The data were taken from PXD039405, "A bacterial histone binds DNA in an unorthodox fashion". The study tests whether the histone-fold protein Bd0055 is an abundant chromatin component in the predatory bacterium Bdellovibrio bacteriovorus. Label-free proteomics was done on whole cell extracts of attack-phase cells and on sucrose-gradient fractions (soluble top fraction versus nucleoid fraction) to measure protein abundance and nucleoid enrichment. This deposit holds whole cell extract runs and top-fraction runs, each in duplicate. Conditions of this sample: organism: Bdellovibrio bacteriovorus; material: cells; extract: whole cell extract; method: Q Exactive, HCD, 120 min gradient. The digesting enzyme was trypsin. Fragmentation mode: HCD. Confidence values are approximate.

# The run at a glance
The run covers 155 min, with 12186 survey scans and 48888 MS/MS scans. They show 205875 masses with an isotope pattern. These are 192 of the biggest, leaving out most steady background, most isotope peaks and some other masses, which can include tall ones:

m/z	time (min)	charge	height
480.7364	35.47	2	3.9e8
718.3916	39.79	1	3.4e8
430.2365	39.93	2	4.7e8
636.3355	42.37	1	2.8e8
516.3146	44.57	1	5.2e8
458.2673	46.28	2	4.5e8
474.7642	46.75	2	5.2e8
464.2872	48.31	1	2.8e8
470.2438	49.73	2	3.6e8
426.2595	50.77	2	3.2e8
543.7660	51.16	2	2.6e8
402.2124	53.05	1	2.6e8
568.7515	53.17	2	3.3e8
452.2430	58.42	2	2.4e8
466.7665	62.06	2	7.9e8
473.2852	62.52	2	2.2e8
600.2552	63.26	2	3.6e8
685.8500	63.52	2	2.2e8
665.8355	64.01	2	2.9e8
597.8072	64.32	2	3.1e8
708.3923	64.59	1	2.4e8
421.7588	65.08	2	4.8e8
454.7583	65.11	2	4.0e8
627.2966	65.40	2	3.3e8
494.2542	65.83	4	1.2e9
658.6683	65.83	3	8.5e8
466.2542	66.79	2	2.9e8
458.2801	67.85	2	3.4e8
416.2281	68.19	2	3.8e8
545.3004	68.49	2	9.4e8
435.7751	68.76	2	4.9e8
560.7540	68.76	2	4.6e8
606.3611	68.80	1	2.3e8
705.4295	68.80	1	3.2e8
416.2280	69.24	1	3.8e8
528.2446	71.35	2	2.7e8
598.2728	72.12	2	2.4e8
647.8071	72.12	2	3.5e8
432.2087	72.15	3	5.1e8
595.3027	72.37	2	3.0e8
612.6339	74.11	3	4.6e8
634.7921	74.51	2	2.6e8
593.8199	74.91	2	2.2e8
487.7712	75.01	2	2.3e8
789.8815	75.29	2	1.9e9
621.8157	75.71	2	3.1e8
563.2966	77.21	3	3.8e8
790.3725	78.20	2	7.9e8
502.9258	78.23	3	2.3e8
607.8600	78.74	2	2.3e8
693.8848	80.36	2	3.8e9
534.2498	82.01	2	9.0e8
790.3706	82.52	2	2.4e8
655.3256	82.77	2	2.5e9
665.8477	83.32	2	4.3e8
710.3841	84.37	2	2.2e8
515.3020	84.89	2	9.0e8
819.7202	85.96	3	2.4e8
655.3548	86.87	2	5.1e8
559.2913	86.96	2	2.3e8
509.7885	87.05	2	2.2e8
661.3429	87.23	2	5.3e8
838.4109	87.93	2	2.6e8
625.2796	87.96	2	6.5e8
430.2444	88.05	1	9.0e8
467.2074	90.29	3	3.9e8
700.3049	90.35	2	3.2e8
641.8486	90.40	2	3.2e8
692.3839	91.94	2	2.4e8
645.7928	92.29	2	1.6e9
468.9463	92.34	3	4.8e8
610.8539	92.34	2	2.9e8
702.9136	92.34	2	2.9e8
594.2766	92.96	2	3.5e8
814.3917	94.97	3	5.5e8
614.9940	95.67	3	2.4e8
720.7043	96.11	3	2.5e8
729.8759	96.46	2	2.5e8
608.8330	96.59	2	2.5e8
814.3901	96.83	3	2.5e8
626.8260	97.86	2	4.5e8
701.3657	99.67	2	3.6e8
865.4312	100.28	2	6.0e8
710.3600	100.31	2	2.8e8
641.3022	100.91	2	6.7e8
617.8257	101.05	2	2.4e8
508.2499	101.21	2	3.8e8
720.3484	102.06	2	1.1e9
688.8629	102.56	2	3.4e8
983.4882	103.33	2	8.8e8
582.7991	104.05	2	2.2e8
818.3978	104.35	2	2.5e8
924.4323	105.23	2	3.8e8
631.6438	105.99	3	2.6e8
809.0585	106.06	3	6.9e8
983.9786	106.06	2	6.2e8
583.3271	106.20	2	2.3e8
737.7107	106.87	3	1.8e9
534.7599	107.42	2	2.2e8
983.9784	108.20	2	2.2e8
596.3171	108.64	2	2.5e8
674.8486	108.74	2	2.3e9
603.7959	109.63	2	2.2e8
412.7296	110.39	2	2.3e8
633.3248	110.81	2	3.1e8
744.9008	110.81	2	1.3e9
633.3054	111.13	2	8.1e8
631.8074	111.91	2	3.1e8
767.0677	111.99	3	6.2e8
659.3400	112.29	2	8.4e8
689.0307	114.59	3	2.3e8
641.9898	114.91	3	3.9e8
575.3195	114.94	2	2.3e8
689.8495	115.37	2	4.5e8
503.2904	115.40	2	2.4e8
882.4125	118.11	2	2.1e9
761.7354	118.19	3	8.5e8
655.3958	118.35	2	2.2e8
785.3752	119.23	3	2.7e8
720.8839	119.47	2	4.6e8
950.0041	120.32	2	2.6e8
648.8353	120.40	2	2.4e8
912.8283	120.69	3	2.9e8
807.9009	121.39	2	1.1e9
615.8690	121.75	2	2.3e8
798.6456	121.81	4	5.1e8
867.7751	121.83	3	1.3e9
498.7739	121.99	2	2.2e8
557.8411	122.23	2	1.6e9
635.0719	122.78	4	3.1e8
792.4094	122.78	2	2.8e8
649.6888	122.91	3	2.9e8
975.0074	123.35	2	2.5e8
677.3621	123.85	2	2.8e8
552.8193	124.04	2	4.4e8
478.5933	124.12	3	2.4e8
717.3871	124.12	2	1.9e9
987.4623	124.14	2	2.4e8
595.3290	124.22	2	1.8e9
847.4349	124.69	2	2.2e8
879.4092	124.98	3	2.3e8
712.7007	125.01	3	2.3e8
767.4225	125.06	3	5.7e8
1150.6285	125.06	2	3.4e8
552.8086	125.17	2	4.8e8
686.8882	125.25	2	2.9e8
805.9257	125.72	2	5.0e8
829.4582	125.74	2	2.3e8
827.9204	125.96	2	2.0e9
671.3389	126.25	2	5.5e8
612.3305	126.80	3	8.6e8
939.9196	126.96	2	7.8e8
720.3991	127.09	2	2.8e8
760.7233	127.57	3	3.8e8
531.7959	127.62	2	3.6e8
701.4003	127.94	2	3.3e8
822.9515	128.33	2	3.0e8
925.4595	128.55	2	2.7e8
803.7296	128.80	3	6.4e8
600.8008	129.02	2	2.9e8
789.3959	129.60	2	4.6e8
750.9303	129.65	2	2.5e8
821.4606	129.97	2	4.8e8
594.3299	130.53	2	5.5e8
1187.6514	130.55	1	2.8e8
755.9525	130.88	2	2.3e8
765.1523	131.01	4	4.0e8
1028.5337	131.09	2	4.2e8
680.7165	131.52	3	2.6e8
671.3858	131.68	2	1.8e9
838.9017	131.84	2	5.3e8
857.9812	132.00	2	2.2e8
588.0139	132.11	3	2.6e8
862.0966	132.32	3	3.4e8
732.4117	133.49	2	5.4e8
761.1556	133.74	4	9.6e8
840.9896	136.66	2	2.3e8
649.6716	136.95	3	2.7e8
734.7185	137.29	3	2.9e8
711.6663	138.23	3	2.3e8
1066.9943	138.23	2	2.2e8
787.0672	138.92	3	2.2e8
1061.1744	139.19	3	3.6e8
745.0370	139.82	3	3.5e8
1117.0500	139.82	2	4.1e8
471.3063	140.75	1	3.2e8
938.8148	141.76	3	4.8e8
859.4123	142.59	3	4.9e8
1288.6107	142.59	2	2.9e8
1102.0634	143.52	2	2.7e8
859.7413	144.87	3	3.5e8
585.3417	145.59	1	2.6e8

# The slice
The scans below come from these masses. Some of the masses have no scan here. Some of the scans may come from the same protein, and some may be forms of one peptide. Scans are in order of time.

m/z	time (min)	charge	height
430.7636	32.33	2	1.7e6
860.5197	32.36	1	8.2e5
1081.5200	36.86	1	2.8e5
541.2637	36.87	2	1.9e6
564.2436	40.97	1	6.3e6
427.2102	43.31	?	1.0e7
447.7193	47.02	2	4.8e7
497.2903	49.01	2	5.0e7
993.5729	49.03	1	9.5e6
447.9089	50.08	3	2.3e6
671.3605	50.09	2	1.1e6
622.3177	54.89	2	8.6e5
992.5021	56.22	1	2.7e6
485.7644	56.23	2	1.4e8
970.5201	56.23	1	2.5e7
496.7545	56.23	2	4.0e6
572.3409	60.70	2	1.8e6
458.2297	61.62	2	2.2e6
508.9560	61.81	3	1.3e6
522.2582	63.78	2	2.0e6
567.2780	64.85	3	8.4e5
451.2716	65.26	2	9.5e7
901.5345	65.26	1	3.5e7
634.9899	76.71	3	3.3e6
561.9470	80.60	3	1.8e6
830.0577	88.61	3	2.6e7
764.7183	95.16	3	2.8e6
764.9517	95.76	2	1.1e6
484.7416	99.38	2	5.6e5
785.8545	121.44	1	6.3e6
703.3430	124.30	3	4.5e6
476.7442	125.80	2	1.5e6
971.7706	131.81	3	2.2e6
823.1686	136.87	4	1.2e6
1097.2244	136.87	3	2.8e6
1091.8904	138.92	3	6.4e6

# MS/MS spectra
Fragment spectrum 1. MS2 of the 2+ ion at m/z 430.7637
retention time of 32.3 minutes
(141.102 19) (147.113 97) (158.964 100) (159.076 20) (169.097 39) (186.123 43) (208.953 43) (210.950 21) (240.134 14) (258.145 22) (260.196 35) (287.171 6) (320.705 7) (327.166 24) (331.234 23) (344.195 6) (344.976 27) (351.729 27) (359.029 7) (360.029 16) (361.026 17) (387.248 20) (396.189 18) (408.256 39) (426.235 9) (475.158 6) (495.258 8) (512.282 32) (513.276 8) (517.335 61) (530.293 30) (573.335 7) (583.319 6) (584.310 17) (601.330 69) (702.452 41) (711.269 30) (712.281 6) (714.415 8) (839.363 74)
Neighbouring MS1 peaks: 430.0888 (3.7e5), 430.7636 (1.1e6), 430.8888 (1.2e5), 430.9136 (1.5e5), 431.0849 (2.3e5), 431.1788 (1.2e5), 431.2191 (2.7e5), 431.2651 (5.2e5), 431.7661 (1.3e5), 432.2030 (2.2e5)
ID: SAK(+57.02)SVALK
Reliability: 90%
Protein: Small ribosomal subunit protein uS5 (rpsE, Q6MJ29)
Identified fragments:
ion	m/z
y1	147.11
b2	159.08
SVA-H2O internal	240.13
SVA internal	258.15
y2	260.20
b3-NH3	327.17
y3	331.23
b3	344.20
y6²⁺	351.73
y7²⁺	387.25
b5-H2O	512.28
y5	517.34
b5	530.29
a6	573.34
b6-H2O	583.32
b6	601.33
y6	702.45
b7	714.42

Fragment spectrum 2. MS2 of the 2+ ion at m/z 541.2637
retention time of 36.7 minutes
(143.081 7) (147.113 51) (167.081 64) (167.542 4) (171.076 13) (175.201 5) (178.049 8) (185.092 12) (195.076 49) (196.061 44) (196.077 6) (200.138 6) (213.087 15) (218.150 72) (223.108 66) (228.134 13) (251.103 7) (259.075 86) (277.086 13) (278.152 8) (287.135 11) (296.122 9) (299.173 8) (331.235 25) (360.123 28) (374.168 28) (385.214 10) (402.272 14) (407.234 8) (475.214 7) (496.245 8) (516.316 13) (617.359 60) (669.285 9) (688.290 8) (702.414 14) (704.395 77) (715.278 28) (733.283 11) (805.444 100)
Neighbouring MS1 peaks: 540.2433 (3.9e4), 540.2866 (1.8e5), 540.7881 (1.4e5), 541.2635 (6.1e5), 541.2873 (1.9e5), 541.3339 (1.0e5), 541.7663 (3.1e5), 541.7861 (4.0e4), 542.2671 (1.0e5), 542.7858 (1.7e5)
ID: EM(+15.99)TSTNAIAK
Reliability: 99%
Protein: Biotin--synthetase (birA, Q6MJL2)
Identified fragments:
ion	m/z
y1	147.11
y2-H2O	200.14
b2-CH4SO	213.09
y2	218.15
b2-H2O	259.08
b2	277.09
TNA internal	287.14
NAI internal	299.17
y3	331.24
b3-H2O	360.12
STNA internal	374.17
y4	402.27
y5	516.32
y6	617.36
y7	704.40
b7-H2O	733.28
y8	805.44

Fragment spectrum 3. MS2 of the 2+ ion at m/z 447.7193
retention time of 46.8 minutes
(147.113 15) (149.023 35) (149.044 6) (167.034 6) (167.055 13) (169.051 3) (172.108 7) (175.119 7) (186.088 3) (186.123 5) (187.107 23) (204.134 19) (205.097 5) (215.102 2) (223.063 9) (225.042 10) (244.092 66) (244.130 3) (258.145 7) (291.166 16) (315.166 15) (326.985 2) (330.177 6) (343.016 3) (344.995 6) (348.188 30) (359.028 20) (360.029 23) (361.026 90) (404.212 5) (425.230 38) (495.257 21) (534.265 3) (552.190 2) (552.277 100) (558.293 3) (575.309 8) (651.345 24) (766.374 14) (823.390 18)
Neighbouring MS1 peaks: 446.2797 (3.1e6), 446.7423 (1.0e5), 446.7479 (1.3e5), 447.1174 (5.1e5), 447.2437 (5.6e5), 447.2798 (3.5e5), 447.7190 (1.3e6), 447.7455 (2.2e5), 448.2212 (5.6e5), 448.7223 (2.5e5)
ID: AGDVGFGSGK
Reliability: 99%
Protein: Small ribosomal subunit protein uS5 (rpsE, Q6MJ29)
Identified fragments:
ion	m/z
y1	147.11
y2-H2O	186.12
y2-NH3	187.11
y2	204.13
GF internal	205.10
DV internal	215.10
b3	244.09
y3	291.17
y4-H2O	330.18
y4	348.19
y5	495.26
y6-H2O	534.27
y6	552.28
y7	651.35
y8	766.37
y9	823.39

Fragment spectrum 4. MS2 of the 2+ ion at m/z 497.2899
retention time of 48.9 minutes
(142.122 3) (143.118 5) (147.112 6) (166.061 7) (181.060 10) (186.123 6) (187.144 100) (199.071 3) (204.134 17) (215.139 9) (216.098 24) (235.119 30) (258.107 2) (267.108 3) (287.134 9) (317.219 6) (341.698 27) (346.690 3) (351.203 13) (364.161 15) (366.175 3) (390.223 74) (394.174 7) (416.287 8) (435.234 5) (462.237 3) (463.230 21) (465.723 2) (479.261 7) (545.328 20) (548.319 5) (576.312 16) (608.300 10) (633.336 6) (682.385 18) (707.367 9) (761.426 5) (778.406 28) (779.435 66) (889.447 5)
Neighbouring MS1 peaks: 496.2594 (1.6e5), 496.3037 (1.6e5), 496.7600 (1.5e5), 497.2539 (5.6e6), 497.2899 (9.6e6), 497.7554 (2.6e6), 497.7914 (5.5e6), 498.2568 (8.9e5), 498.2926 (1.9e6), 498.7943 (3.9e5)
ID: TIPHEVIGK
Reliability: 99%
Protein: Small ribosomal subunit protein uS5 (rpsE, Q6MJ29)
Identified fragments:
ion	m/z
y1	147.11
y2-H2O	186.12
a2	187.14
y2	204.13
b2	215.14
PH internal	235.12
HE internal	267.11
y3	317.22
y6²⁺	341.70
PHE internal	364.16
HEV internal	366.18
y7²⁺	390.22
y4	416.29
PHEV internal	463.23
y5	545.33
PHEVI internal	576.31
PHEVIG internal	633.34
y6	682.39
y7-H2O	761.43
y7	779.44
Another precursor seems to contribute: SQAVEQFGK [z=2] - b2 216.10, b3 287.13, y3 351.20, y4 479.26, y5 608.30, y6 707.37, y7 778.41

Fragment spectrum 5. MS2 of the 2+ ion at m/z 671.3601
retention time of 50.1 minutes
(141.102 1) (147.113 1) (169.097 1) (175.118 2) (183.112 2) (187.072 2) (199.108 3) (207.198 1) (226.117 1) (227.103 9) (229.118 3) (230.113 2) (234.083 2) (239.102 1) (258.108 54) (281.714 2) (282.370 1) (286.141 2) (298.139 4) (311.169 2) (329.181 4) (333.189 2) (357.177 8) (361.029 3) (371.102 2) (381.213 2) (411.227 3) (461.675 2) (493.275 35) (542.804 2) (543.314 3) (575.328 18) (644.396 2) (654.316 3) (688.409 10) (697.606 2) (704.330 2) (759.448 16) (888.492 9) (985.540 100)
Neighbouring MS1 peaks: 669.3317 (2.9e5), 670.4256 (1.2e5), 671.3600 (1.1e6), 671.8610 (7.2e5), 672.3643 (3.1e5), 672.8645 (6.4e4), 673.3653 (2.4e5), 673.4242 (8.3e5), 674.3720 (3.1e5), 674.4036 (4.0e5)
ID: AGEVPEAIGK(+57.02)ASR
Reliability: 75%
Other possibilities: none of these - 25%
Protein: Small ribosomal subunit protein uS5 (rpsE, Q6MJ29), if the peptide is right
Identified fragments:
ion	m/z
y1	175.12
GE internal	187.07
PE-CO internal	199.11
PE internal	227.10
EV internal	229.12
a3	230.11
b3	258.11
GEV internal	286.14
PEA internal	298.14
a4	329.18
y3	333.19
b4	357.18
PEAI internal	411.23
y9²⁺	493.28
y10²⁺	542.80
y5	575.33
b7	654.32
y6	688.41
y7	759.45
y8	888.49
y9	985.54

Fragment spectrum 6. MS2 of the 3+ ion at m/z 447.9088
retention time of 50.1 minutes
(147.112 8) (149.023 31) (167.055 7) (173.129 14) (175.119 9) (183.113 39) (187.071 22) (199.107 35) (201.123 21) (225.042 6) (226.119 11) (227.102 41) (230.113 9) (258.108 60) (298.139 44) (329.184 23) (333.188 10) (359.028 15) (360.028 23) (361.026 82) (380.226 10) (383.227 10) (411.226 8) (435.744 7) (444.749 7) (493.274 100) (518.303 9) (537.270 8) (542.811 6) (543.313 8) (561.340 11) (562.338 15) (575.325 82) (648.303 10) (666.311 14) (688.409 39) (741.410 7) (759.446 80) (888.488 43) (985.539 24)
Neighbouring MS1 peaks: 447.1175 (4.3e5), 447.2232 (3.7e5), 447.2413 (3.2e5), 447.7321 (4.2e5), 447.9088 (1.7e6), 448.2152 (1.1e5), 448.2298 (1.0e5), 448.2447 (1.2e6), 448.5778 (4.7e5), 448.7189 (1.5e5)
ID: AGEVPEAIGK(+57.02)ASR
Reliability: 90%
Protein: Small ribosomal subunit protein uS5 (rpsE, Q6MJ29)
Identified fragments:
ion	m/z
y1	175.12
GE internal	187.07
PE-CO internal	199.11
PE internal	227.10
a3	230.11
b3	258.11
PEA internal	298.14
y3	333.19
y7²⁺	380.23
PEAI internal	411.23
y8-H2O²⁺	435.74
y8²⁺	444.75
y9²⁺	493.27
y4	518.30
y10²⁺	542.81
y10²⁺ iso1	543.31
y5	575.33
y6	688.41
y7	759.45
y8	888.49
y9	985.54

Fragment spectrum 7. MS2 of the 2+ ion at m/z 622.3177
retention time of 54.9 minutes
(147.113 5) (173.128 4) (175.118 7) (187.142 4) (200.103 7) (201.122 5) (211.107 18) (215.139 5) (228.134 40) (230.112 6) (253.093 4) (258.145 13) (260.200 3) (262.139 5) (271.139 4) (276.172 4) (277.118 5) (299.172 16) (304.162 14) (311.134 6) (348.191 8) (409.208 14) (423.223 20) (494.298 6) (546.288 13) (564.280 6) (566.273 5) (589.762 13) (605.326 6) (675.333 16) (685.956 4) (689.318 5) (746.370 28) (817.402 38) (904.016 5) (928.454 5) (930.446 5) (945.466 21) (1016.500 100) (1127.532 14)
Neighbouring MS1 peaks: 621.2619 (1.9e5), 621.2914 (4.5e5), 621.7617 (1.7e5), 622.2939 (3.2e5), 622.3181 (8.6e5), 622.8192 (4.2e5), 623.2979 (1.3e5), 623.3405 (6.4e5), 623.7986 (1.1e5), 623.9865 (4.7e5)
ID: VQAQAAELEER
Reliability: 99%
Protein: Small ribosomal subunit protein uS5 (rpsE, Q6MJ29)
Identified fragments:
ion	m/z
y1	175.12
QA internal	200.10
b2-NH3	211.11
b2	228.13
AQA internal	271.14
b3	299.17
y2	304.16
y7²⁺	409.21
y4	546.29
y10-NH3²⁺	564.28
y5	675.33
y6	746.37
y7	817.40
y8	945.47
y9	1016.50
y10-NH3	1127.53

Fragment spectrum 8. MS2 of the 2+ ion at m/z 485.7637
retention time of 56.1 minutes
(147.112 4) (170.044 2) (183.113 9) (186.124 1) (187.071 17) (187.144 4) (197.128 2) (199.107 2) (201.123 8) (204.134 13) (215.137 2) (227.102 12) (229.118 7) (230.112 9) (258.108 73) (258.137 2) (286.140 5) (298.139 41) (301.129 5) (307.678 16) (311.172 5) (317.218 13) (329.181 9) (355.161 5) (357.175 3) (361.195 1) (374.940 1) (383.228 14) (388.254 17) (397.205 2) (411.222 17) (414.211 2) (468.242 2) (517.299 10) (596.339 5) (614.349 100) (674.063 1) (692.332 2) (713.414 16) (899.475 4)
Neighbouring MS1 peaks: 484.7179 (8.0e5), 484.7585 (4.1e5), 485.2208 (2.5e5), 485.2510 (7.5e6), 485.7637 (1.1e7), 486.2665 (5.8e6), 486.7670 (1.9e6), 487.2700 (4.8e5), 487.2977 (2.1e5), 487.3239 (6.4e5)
Compared with scan 6, this peptide measures about 371.19 Da lighter. Recurring here: that scan's b3. Moved by the same mass: scan 6's y4 to 147.11 (y1 here), y5 to 204.13 (y2 here), y6 to 317.22 (y3 here), y7 to 388.25 (y4 here), y8 to 517.30 (y5 here).
ID: AGEVPEAIGK
Reliability: 99%
Protein: Small ribosomal subunit protein uS5 (rpsE, Q6MJ29)
Identified fragments:
ion	m/z
y1	147.11
y2-H2O	186.12
GE internal	187.07
VP internal	197.13
PE-CO internal	199.11
EV-CO internal	201.12
y2	204.13
PE internal	227.10
EV internal	229.12
a3	230.11
b3	258.11
GEV internal	286.14
PEA internal	298.14
y6²⁺	307.68
y3	317.22
a4	329.18
b4	357.18
y4	388.25
VPEA internal	397.21
PEAI internal	411.22
PEAIG internal	468.24
y5	517.30
y6-H2O	596.34
y6	614.35
y7	713.41
y9	899.48

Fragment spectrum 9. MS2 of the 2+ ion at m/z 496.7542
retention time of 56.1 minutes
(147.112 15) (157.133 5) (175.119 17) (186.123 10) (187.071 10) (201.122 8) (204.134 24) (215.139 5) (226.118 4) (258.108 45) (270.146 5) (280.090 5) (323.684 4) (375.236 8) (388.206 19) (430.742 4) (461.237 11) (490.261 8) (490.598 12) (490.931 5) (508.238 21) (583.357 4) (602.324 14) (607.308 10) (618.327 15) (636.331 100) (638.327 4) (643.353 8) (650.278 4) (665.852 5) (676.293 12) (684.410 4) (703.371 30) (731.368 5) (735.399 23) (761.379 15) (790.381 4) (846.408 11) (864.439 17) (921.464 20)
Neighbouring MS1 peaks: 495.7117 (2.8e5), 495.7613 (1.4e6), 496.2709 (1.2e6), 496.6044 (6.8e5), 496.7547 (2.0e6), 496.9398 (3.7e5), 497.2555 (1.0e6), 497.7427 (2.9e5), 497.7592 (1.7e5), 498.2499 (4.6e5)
Relative to scan 8, this peptide measures about 21.98 Da heavier. Shared peaks include scan 8's b3, y1 and y2. Moved by the same mass: scan 8's y6 to 636.33, y7 to 735.40, y9 to 921.46.
ID: AGEVPEAIGK plus a sodium ion in place of a proton (+21.982 Da), site not determined
Reliability: 90%
Protein: Small ribosomal subunit protein uS5 (rpsE, Q6MJ29)
Identified fragments:
ion	m/z
y1	147.11
y2-H2O	186.12
GE internal	187.07
y2	204.13
b3	258.11
y5²⁺	270.15
y9²⁺	461.24
y6-H2O	618.33
y6	636.33
b7	676.29
y7	735.40
b9	846.41
y8	864.44
y9	921.46

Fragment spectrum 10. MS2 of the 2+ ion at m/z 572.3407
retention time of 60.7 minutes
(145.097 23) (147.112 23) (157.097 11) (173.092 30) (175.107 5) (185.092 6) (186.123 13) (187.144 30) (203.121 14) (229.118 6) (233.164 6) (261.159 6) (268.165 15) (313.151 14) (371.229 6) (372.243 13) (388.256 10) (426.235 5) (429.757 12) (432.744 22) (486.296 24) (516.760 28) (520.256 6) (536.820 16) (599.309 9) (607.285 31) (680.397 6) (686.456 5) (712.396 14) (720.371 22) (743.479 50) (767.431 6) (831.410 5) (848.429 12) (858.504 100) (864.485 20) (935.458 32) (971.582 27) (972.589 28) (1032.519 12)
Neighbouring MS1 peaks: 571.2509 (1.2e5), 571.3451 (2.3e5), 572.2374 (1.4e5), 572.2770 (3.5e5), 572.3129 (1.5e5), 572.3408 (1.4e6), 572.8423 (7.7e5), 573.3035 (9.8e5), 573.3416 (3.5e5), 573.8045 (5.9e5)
ID: ATIDGLK(+57.02)QLK
Reliability: 75%
Other possibilities: none of these - 25%
Protein: Small ribosomal subunit protein uS5 (rpsE, Q6MJ29), if the peptide is right
Identified fragments:
ion	m/z
a2	145.10
y1	147.11
b2	173.09
ID internal	229.12
b3-H2O	268.17
y3-NH3	371.23
y6²⁺	372.24
y3	388.26
y7²⁺	429.76
y8²⁺	486.30
y9²⁺	536.82
y5	686.46
y6	743.48
y7	858.50
y8	971.58
y8 iso1	972.59

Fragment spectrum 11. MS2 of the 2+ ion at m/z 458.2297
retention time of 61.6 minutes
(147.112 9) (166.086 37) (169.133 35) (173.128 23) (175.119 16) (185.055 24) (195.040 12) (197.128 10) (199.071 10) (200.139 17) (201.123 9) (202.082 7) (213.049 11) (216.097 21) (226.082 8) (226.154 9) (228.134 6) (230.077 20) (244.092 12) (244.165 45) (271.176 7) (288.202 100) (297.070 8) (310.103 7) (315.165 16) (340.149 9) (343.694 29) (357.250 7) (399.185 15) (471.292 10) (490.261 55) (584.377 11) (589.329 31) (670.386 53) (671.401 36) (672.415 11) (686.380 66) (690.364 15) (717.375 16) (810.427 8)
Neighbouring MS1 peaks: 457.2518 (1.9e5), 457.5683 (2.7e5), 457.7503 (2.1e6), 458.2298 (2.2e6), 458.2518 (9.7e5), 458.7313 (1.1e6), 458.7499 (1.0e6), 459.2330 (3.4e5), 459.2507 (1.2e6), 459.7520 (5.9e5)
ID: DNPVSDIR
Reliability: 99%
Protein: Biotin--synthetase (birA, Q6MJL2)
Identified fragments:
ion	m/z
PV-CO internal	169.13
y1	175.12
PV internal	197.13
a2	202.08
b2-NH3	213.05
b2	230.08
y2-NH3	271.18
y2	288.20
b3-NH3	310.10
y6²⁺	343.69
PVSD internal	399.19
y4	490.26
y5	589.33
y6	686.38

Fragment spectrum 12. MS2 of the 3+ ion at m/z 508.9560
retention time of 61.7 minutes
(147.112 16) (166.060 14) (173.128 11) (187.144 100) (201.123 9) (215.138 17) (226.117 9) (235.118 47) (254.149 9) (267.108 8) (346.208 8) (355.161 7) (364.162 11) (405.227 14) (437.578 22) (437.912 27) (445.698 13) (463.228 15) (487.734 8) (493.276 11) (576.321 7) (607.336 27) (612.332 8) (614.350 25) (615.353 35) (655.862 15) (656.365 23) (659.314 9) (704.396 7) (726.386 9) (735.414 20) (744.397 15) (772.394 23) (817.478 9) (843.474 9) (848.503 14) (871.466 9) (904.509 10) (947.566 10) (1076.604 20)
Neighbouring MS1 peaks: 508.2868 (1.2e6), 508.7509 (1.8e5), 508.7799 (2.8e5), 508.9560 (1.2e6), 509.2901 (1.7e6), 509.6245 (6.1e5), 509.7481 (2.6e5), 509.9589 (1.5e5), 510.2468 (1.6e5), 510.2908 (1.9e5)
Relative to scan 4, the neutral mass is about 531.28 Da heavier. Recurring here: that scan's b2 and y1. Shifted by that mass, divided by the ion's charge: that scan's y2 to 735.41 (y7 here), y3 to 848.50 (y8 here), y4 to 947.57 (y9 here), y5 to 1076.60 (y10 here), y6²⁺ to 607.34 (y11²⁺ here).
ID: TIPHEVIGK(+57.02)FGAAK
Reliability: 75%
Other possibilities: none of these - 25%
Protein: Small ribosomal subunit protein uS5 (rpsE, Q6MJ29), if the peptide is right
Identified fragments:
ion	m/z
y1	147.11
a2	187.14
y2-NH3	201.12
b2	215.14
y4	346.21
PHE internal	364.16
y11³⁺	405.23
y12³⁺	437.58
y12³⁺ iso1	437.91
PHEV internal	463.23
y5	493.28
y11²⁺	607.34
y12²⁺	655.86
y12²⁺ iso1	656.37
y7	735.41
y8	848.50
y9	947.57
y10	1076.60

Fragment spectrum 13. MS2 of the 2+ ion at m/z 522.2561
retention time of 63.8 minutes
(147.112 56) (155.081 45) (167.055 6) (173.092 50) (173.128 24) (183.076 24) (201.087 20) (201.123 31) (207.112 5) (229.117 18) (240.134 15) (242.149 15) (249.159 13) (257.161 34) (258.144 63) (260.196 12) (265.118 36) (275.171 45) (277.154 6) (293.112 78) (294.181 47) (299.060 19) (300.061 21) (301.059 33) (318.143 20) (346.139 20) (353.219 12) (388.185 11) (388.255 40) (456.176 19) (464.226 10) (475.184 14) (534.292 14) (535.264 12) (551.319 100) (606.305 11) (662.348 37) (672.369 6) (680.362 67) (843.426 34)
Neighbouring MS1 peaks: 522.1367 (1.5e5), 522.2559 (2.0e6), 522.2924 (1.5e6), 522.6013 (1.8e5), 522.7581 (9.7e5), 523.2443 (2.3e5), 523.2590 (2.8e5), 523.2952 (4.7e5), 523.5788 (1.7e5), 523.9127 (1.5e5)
ID: EAYEYLQK
Reliability: 99%
Protein: Ubiquinone/menaquinone biosynthesis C-methyltransferase UbiE (ubiE, Q6MHQ3)
Identified fragments:
ion	m/z
y1	147.11
a2	173.09
b2-H2O	183.08
b2	201.09
LQ internal	242.15
YL-CO internal	249.16
y2-H2O	257.16
y2-NH3	258.14
YE-CO internal	265.12
y2	275.17
YL internal	277.15
YE internal	293.11
b3-H2O	346.14
y3	388.26
YEY internal	456.18
b4-H2O	475.18
y4-NH3	534.29
y4	551.32
y5-H2O	662.35
y5	680.36
y6	843.43

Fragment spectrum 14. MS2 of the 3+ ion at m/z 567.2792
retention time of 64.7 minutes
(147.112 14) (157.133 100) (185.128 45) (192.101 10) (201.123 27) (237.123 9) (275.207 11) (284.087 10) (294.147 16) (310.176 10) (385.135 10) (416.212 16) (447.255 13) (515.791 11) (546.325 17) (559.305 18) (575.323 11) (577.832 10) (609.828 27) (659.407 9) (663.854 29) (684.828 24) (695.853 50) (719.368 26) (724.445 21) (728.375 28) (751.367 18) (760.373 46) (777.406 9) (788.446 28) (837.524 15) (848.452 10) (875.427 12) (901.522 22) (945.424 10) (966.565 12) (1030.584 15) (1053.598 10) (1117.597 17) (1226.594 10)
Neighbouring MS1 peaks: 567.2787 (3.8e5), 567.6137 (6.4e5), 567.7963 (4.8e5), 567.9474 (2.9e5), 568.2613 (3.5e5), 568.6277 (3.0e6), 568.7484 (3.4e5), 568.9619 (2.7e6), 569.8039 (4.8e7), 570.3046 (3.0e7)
ID: YTGM(+15.99)EADGSLLVGDKK
Reliability: 90%
Protein: Biotin--synthetase (birA, Q6MJL2)
Identified fragments:
ion	m/z
y1	147.11
a2	237.12
y2	275.21
a3	294.15
y4	447.26
y5	546.33
y6	659.41
y15-NH3²⁺	760.37

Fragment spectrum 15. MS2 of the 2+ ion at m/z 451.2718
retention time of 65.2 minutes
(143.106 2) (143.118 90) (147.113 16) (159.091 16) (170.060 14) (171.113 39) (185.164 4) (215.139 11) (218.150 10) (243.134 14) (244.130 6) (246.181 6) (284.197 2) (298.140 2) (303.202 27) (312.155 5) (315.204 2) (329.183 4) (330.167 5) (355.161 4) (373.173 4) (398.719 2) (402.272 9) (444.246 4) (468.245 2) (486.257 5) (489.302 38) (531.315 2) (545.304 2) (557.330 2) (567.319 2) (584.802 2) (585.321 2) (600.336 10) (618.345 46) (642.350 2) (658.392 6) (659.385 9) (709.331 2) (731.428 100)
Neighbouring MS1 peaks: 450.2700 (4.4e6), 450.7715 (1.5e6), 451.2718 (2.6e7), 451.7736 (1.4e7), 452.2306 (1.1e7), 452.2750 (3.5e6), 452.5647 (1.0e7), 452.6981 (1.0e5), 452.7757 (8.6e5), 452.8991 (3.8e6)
ID: AVLESVGVK
Reliability: 99%
Protein: Small ribosomal subunit protein uS5 (rpsE, Q6MJ29)
Identified fragments:
ion	m/z
a2	143.12
y1	147.11
b2	171.11
LE-CO internal	215.14
LE internal	243.13
SVG internal	244.13
y2	246.18
b3	284.20
y3	303.20
LES-H2O internal	312.16
LES internal	330.17
ESVG internal	373.17
y4	402.27
y5	489.30
y6-H2O	600.34
y6	618.35
y7	731.43

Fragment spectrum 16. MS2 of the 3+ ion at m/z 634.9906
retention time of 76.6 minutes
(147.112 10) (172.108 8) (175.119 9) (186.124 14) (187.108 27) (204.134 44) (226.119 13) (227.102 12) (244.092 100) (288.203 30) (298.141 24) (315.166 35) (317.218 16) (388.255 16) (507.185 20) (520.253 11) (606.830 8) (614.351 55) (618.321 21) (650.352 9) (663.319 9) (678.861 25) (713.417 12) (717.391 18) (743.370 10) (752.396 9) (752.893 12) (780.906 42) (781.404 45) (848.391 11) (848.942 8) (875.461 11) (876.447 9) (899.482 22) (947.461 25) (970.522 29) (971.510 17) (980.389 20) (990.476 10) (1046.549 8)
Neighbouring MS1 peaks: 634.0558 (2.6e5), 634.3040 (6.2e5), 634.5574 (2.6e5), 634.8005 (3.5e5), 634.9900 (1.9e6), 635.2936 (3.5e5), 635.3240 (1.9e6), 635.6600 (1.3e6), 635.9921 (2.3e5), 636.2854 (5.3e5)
Against scan 8, the neutral mass is about 932.44 Da heavier. Shared peaks include scan 8's y1, y2, y3, y4, y6, y7 and y9.
ID: AGDVGFGSGK(+57.02)AGEVPEAIGK
Reliability: 75%
Other possibilities: none of these - 25%
Protein: Small ribosomal subunit protein uS5 (rpsE, Q6MJ29), if the peptide is right
Identified fragments:
ion	m/z
y1	147.11
y2-H2O	186.12
y2-NH3	187.11
y2	204.13
PE internal	227.10
b3	244.09
PEA internal	298.14
y3	317.22
y4	388.26
y12²⁺	606.83
y6	614.35
y13²⁺	650.35
y14²⁺	678.86
y7	713.42
y15²⁺	752.40
y15²⁺ iso1	752.89
y16²⁺	780.91
y16²⁺ iso1	781.40
y9	899.48
y10	970.52

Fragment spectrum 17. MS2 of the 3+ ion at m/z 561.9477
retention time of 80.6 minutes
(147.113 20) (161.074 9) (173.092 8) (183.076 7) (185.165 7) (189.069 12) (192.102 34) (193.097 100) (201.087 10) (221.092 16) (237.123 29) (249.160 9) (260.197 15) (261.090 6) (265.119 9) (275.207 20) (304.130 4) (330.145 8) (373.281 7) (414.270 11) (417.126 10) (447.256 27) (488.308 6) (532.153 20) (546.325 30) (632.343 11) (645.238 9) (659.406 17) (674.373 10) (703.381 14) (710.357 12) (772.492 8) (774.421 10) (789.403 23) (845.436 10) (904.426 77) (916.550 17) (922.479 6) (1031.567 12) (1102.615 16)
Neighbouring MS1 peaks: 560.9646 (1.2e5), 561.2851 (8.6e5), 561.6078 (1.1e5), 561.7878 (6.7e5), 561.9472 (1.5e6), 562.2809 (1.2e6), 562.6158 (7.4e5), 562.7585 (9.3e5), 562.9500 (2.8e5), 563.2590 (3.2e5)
Compared with scan 14, the neutral mass is about 15.99 Da lighter. The peaks in common include that scan's y1, y2, y4, y5 and y6.
ID: YTGMEADGSLLVGDKK
Reliability: 99%
Protein: Biotin--synthetase (birA, Q6MJL2)
Identified fragments:
ion	m/z
y1	147.11
a2	237.12
b2	265.12
y2	275.21
b3-H2O	304.13
y4	447.26
y5	546.33
y6	659.41
y14²⁺	710.36
y7	772.49
y9	916.55
y10	1031.57
y11	1102.62

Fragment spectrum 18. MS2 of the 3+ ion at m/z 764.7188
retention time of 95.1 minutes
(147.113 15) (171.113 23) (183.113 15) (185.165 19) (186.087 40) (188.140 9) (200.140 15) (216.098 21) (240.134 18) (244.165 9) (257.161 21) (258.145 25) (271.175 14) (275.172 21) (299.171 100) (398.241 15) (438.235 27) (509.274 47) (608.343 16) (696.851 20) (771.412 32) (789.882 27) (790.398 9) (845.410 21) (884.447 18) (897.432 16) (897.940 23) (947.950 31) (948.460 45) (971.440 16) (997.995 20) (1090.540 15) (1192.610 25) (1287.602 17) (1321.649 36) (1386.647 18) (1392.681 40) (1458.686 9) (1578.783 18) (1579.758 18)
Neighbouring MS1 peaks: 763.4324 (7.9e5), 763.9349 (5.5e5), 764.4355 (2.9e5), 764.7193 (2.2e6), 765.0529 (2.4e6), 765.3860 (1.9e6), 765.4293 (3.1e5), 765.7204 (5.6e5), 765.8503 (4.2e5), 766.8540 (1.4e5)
ID: IGQVTSQWAEGNHLYVAYQK
Reliability: 99%
Protein: Biotin--synthetase (birA, Q6MJL2)
Identified fragments:
ion	m/z
y1	147.11
b2	171.11
GQ internal	186.09
SQ internal	216.10
y2-H2O	257.16
y2-NH3	258.15
a3	271.18
y2	275.17
b3	299.17
b4	398.24
y3	438.24
y4	509.27
y5	608.34
y12²⁺	696.85
y6	771.41
y13²⁺	789.88
y14-NH3²⁺	845.41
y15²⁺	897.43
y15²⁺ iso1	897.94
y16²⁺	947.95
y16²⁺ iso1	948.46
y10	1192.61
y11	1321.65
y12	1392.68
y13	1578.78

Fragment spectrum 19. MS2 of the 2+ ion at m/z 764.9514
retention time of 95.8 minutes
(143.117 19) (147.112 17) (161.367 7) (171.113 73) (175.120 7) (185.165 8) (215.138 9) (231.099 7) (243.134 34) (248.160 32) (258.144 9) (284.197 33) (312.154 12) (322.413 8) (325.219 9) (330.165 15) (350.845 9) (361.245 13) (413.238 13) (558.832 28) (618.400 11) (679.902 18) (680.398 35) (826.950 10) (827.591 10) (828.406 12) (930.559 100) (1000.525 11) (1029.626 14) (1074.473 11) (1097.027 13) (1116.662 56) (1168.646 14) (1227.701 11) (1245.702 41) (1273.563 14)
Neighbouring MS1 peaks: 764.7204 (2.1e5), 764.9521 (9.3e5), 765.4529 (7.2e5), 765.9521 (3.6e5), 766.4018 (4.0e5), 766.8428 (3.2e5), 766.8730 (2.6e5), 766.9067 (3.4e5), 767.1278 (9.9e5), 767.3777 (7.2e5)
Relative to scan 15, this peptide measures about 627.36 Da heavier. Shared peaks include that scan's b2, b3 and y1. Moved by the same mass: that scan's y3 to 930.56 (y8 here), y4 to 1029.63 (y9 here), y5 to 1116.66 (y10 here), y6 to 1245.70 (y11 here).
ID: AVLESVGVK(+57.02)DILTK
Reliability: 70%
Other possibilities: none of these - 30%
Protein: Small ribosomal subunit protein uS5 (rpsE, Q6MJ29), if the peptide is right
Identified fragments:
ion	m/z
a2	143.12
y1	147.11
b2	171.11
LT internal	215.14
LE internal	243.13
y2	248.16
b3	284.20
LES-H2O internal	312.15
LES internal	330.17
y3	361.25
b4	413.24
y10²⁺	558.83
y12²⁺	679.90
y8	930.56
y9	1029.63
y10	1116.66
b11	1168.65
y11-H2O	1227.70
y11	1245.70

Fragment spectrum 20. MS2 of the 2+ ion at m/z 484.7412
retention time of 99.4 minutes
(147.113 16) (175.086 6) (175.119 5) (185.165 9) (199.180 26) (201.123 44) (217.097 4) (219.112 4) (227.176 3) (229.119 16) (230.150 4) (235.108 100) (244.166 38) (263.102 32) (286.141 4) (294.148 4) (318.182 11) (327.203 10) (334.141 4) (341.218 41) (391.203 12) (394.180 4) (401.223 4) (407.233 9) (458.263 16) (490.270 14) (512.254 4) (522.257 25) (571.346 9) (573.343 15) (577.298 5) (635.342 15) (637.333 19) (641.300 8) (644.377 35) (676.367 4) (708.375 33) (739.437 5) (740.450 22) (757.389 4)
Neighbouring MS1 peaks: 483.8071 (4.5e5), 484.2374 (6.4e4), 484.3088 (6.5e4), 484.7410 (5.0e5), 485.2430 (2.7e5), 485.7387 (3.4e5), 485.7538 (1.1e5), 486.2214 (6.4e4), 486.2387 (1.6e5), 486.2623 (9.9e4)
ID: EGFLDLM(+15.99)K
Reliability: 90%
Protein: Ubiquinone/menaquinone biosynthesis C-methyltransferase UbiE (ubiE, Q6MHQ3)
Identified fragments:
ion	m/z
y1	147.11
y2-CH4SO	230.15
y2	294.15
b3	334.14
y3	407.23
y4-CH4SO	458.26
y4	522.26
y5-CH4SO	571.35
y5	635.34

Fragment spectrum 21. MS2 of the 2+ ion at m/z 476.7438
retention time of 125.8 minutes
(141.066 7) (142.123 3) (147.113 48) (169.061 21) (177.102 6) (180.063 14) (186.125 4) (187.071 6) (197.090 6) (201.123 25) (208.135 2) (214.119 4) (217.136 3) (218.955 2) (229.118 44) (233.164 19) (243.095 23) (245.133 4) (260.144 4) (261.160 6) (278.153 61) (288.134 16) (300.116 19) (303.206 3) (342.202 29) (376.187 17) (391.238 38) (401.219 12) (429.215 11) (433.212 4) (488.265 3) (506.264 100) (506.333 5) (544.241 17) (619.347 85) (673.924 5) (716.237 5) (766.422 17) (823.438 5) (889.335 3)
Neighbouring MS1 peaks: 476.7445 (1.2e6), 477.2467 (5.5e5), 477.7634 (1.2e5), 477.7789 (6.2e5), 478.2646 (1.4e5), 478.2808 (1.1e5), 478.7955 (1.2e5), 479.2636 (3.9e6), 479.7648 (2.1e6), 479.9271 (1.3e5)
Compared with scan 20, the neutral mass is about 15.99 Da lighter. The peaks in common include scan 20's y1. Moved by the same mass: scan 20's y2 to 278.15, y3 to 391.24, y4 to 506.26, y5 to 619.35.
ID: EGFLDLMK
Reliability: 99%
Protein: Ubiquinone/menaquinone biosynthesis C-methyltransferase UbiE (ubiE, Q6MHQ3)
Identified fragments:
ion	m/z
y1	147.11
b2-H2O	169.06
b2	187.07
LD-CO internal	201.12
LM-CO internal	217.14
LD internal	229.12
FL-CO internal	233.16
LM internal	245.13
y2-H2O	260.14
FL internal	261.16
y2	278.15
LDL internal	342.20
FLD internal	376.19
y3	391.24
b4-H2O	429.22
y4	506.26
b5-H2O	544.24
y5	619.35
y6	766.42
y7	823.44

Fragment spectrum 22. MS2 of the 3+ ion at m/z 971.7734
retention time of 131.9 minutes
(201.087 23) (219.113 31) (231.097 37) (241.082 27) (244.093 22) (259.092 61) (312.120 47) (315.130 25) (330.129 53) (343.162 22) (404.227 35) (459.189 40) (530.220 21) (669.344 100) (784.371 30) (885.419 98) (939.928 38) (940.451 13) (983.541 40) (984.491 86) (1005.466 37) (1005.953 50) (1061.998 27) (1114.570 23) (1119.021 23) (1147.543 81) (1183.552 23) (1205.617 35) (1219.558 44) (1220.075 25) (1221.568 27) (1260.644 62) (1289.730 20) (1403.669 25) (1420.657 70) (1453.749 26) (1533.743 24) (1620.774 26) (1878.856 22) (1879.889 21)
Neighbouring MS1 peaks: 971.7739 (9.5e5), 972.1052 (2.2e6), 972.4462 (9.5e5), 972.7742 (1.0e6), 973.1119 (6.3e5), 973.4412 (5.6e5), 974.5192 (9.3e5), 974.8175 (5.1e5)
ID: EEAFAENLMEESLC(+57.02)LYVTDHQTAGR
Reliability: 99%
Protein: Biotin--synthetase (birA, Q6MJL2)
Identified fragments:
ion	m/z
EA internal	201.09
AF internal	219.11
a2	231.10
b2-H2O	241.08
EN internal	244.09
b2	259.09
b3-H2O	312.12
AEN internal	315.13
b3	330.13
y4	404.23
b4-H2O	459.19
b5-H2O	530.22
y6	669.34
y7	784.37
y8	885.42
y16²⁺	939.93
y9	984.49
y17²⁺	1005.47
y18²⁺	1062.00
y19²⁺	1119.02
y10	1147.54
y20²⁺	1183.55
y11	1260.64
y12	1420.66
y13	1533.74
y14	1620.77
y16	1878.86

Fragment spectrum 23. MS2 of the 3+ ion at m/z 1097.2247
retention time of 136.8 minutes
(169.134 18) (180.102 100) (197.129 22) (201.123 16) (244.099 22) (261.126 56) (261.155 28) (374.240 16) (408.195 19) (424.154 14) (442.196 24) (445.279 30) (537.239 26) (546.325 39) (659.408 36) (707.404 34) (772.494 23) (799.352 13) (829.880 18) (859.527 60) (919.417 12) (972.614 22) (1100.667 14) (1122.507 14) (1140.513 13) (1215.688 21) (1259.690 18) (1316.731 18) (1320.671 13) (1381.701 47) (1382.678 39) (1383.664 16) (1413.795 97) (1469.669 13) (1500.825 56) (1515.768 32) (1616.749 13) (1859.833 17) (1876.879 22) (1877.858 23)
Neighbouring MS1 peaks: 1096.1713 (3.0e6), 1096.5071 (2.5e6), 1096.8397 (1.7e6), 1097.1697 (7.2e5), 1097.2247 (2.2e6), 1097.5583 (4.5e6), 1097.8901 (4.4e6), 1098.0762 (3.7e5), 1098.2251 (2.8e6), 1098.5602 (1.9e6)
ID: LM(+15.99)FELTDAVSHAEESLSPTDQLSLLTALNK
Reliability: 99%
Protein: Biotin--synthetase (birA, Q6MJL2)
Identified fragments:
ion	m/z
b2-CH4SO	197.13
SL internal	201.12
b2	261.13
y2	261.16
y3	374.24
b3	408.20
M(+15.99)FE internal	424.15
PTDQ internal	442.20
y4	445.28
b4	537.24
y5	546.33
y6	659.41
y13²⁺	707.40
y7	772.49
b15-H2O²⁺	829.88
y8	859.53
b8-H2O	919.42
y9	972.61
y10	1100.67
y11	1215.69
y12	1316.73
y25²⁺	1320.67
y13	1413.80
y14	1500.83
b17	1876.88

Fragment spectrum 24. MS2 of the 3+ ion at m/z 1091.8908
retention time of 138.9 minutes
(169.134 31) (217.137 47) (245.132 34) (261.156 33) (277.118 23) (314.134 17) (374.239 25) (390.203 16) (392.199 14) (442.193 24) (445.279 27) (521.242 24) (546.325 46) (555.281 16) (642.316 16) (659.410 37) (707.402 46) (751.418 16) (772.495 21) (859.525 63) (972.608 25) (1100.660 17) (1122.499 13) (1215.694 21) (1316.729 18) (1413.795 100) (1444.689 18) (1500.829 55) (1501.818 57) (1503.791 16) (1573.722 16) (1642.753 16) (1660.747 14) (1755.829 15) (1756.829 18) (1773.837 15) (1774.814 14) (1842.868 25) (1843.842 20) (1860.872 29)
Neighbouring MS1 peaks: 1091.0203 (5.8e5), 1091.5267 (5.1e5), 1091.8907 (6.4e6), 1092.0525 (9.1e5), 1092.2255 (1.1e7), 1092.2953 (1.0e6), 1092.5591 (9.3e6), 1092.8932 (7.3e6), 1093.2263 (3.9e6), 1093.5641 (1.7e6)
Against scan 23, this peptide measures about 16.00 Da lighter. Recurring here: that scan's y7, y8, y9, y10, y11, y13, y13²⁺ and y14. Shifted by that mass: that scan's b2 to 245.13, b3 to 392.20, b4 to 521.24, b17 to 1860.87.
ID: LMFELTDAVSHAEESLSPTDQLSLLTALNK
Reliability: 99%
Protein: Biotin--synthetase (birA, Q6MJL2)
Identified fragments:
ion	m/z
a2	217.14
b2	245.13
y2	261.16
FE internal	277.12
PTD internal	314.13
y3	374.24
FEL internal	390.20
b3	392.20
PTDQ internal	442.19
y4	445.28
b4	521.24
y5	546.33
PTDQL internal	555.28
y6	659.41
y13²⁺	707.40
y7	772.50
y8	859.53
y9	972.61
y10	1100.66
y11	1215.69
y13	1413.80
b13	1444.69
y14	1500.83
b14	1573.72
b15-H2O	1642.75
b15	1660.75
b16-H2O	1755.83
b16-H2O iso1	1756.83
b16	1773.84
b17-H2O	1842.87
b17	1860.87

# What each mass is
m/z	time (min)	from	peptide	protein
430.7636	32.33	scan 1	SAK(+57.02)SVALK	rpsE
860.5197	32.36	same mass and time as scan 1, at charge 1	SAK(+57.02)SVALK	rpsE
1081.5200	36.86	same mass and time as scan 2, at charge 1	EM(+15.99)TSTNAIAK	birA
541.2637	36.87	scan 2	EM(+15.99)TSTNAIAK	birA
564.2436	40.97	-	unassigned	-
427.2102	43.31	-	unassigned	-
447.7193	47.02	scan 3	AGDVGFGSGK	rpsE
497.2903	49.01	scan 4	TIPHEVIGK	rpsE
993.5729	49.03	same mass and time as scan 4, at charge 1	TIPHEVIGK	rpsE
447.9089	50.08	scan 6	AGEVPEAIGK(+57.02)ASR	rpsE
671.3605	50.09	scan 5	AGEVPEAIGK(+57.02)ASR (uncertain)	rpsE, if the peptide is right
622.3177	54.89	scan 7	VQAQAAELEER	rpsE
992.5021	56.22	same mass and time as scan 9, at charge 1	AGEVPEAIGK with a sodium ion in place of a proton (+21.982 Da); the site is not settled	rpsE
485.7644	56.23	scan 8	AGEVPEAIGK	rpsE
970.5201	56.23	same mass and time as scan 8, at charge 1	AGEVPEAIGK	rpsE
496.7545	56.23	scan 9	AGEVPEAIGK with a sodium ion in place of a proton (+21.982 Da); the site is not settled	rpsE
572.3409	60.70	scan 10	ATIDGLK(+57.02)QLK (uncertain)	rpsE, if the peptide is right
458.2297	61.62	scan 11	DNPVSDIR	birA
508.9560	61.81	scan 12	TIPHEVIGK(+57.02)FGAAK (uncertain)	rpsE, if the peptide is right
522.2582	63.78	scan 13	EAYEYLQK	ubiE
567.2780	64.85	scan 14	YTGM(+15.99)EADGSLLVGDKK	birA
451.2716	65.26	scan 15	AVLESVGVK	rpsE
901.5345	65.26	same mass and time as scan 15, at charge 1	AVLESVGVK	rpsE
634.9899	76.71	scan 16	AGDVGFGSGK(+57.02)AGEVPEAIGK (uncertain)	rpsE, if the peptide is right
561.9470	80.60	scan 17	YTGMEADGSLLVGDKK	birA
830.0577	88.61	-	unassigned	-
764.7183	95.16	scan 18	IGQVTSQWAEGNHLYVAYQK	birA
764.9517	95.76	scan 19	AVLESVGVK(+57.02)DILTK (uncertain)	rpsE, if the peptide is right
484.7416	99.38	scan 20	EGFLDLM(+15.99)K	ubiE
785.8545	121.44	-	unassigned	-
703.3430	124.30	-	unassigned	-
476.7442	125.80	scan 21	EGFLDLMK	ubiE
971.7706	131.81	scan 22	EEAFAENLMEESLC(+57.02)LYVTDHQTAGR	birA
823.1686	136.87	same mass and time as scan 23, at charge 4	LM(+15.99)FELTDAVSHAEESLSPTDQLSLLTALNK	birA
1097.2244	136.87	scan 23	LM(+15.99)FELTDAVSHAEESLSPTDQLSLLTALNK	birA
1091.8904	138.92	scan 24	LMFELTDAVSHAEESLSPTDQLSLLTALNK	birA

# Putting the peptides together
- Scans 1, 3, 4, 6, 7, 8, 9 and 15: 7 peptides of Small ribosomal subunit protein uS5 (rpsE, Q6MJ29). These scans cover residues 4-14, 43-65, 70-77, 81-89 and 114-122 of its 152 residues. Scans 5, 10, 12, 16 and 19 may belong here too.
- Scans 2, 11, 14, 17, 18, 22, 23 and 24: 6 peptides of Biotin--synthetase (birA, Q6MJL2). These scans cover residues 4-66, 193-222 and 230-245 of its 251 residues.
- Scans 13, 20 and 21: 2 peptides of Ubiquinone/menaquinone biosynthesis C-methyltransferase UbiE (ubiE, Q6MHQ3). These scans cover residues 186-193 and 202-209 of its 235 residues.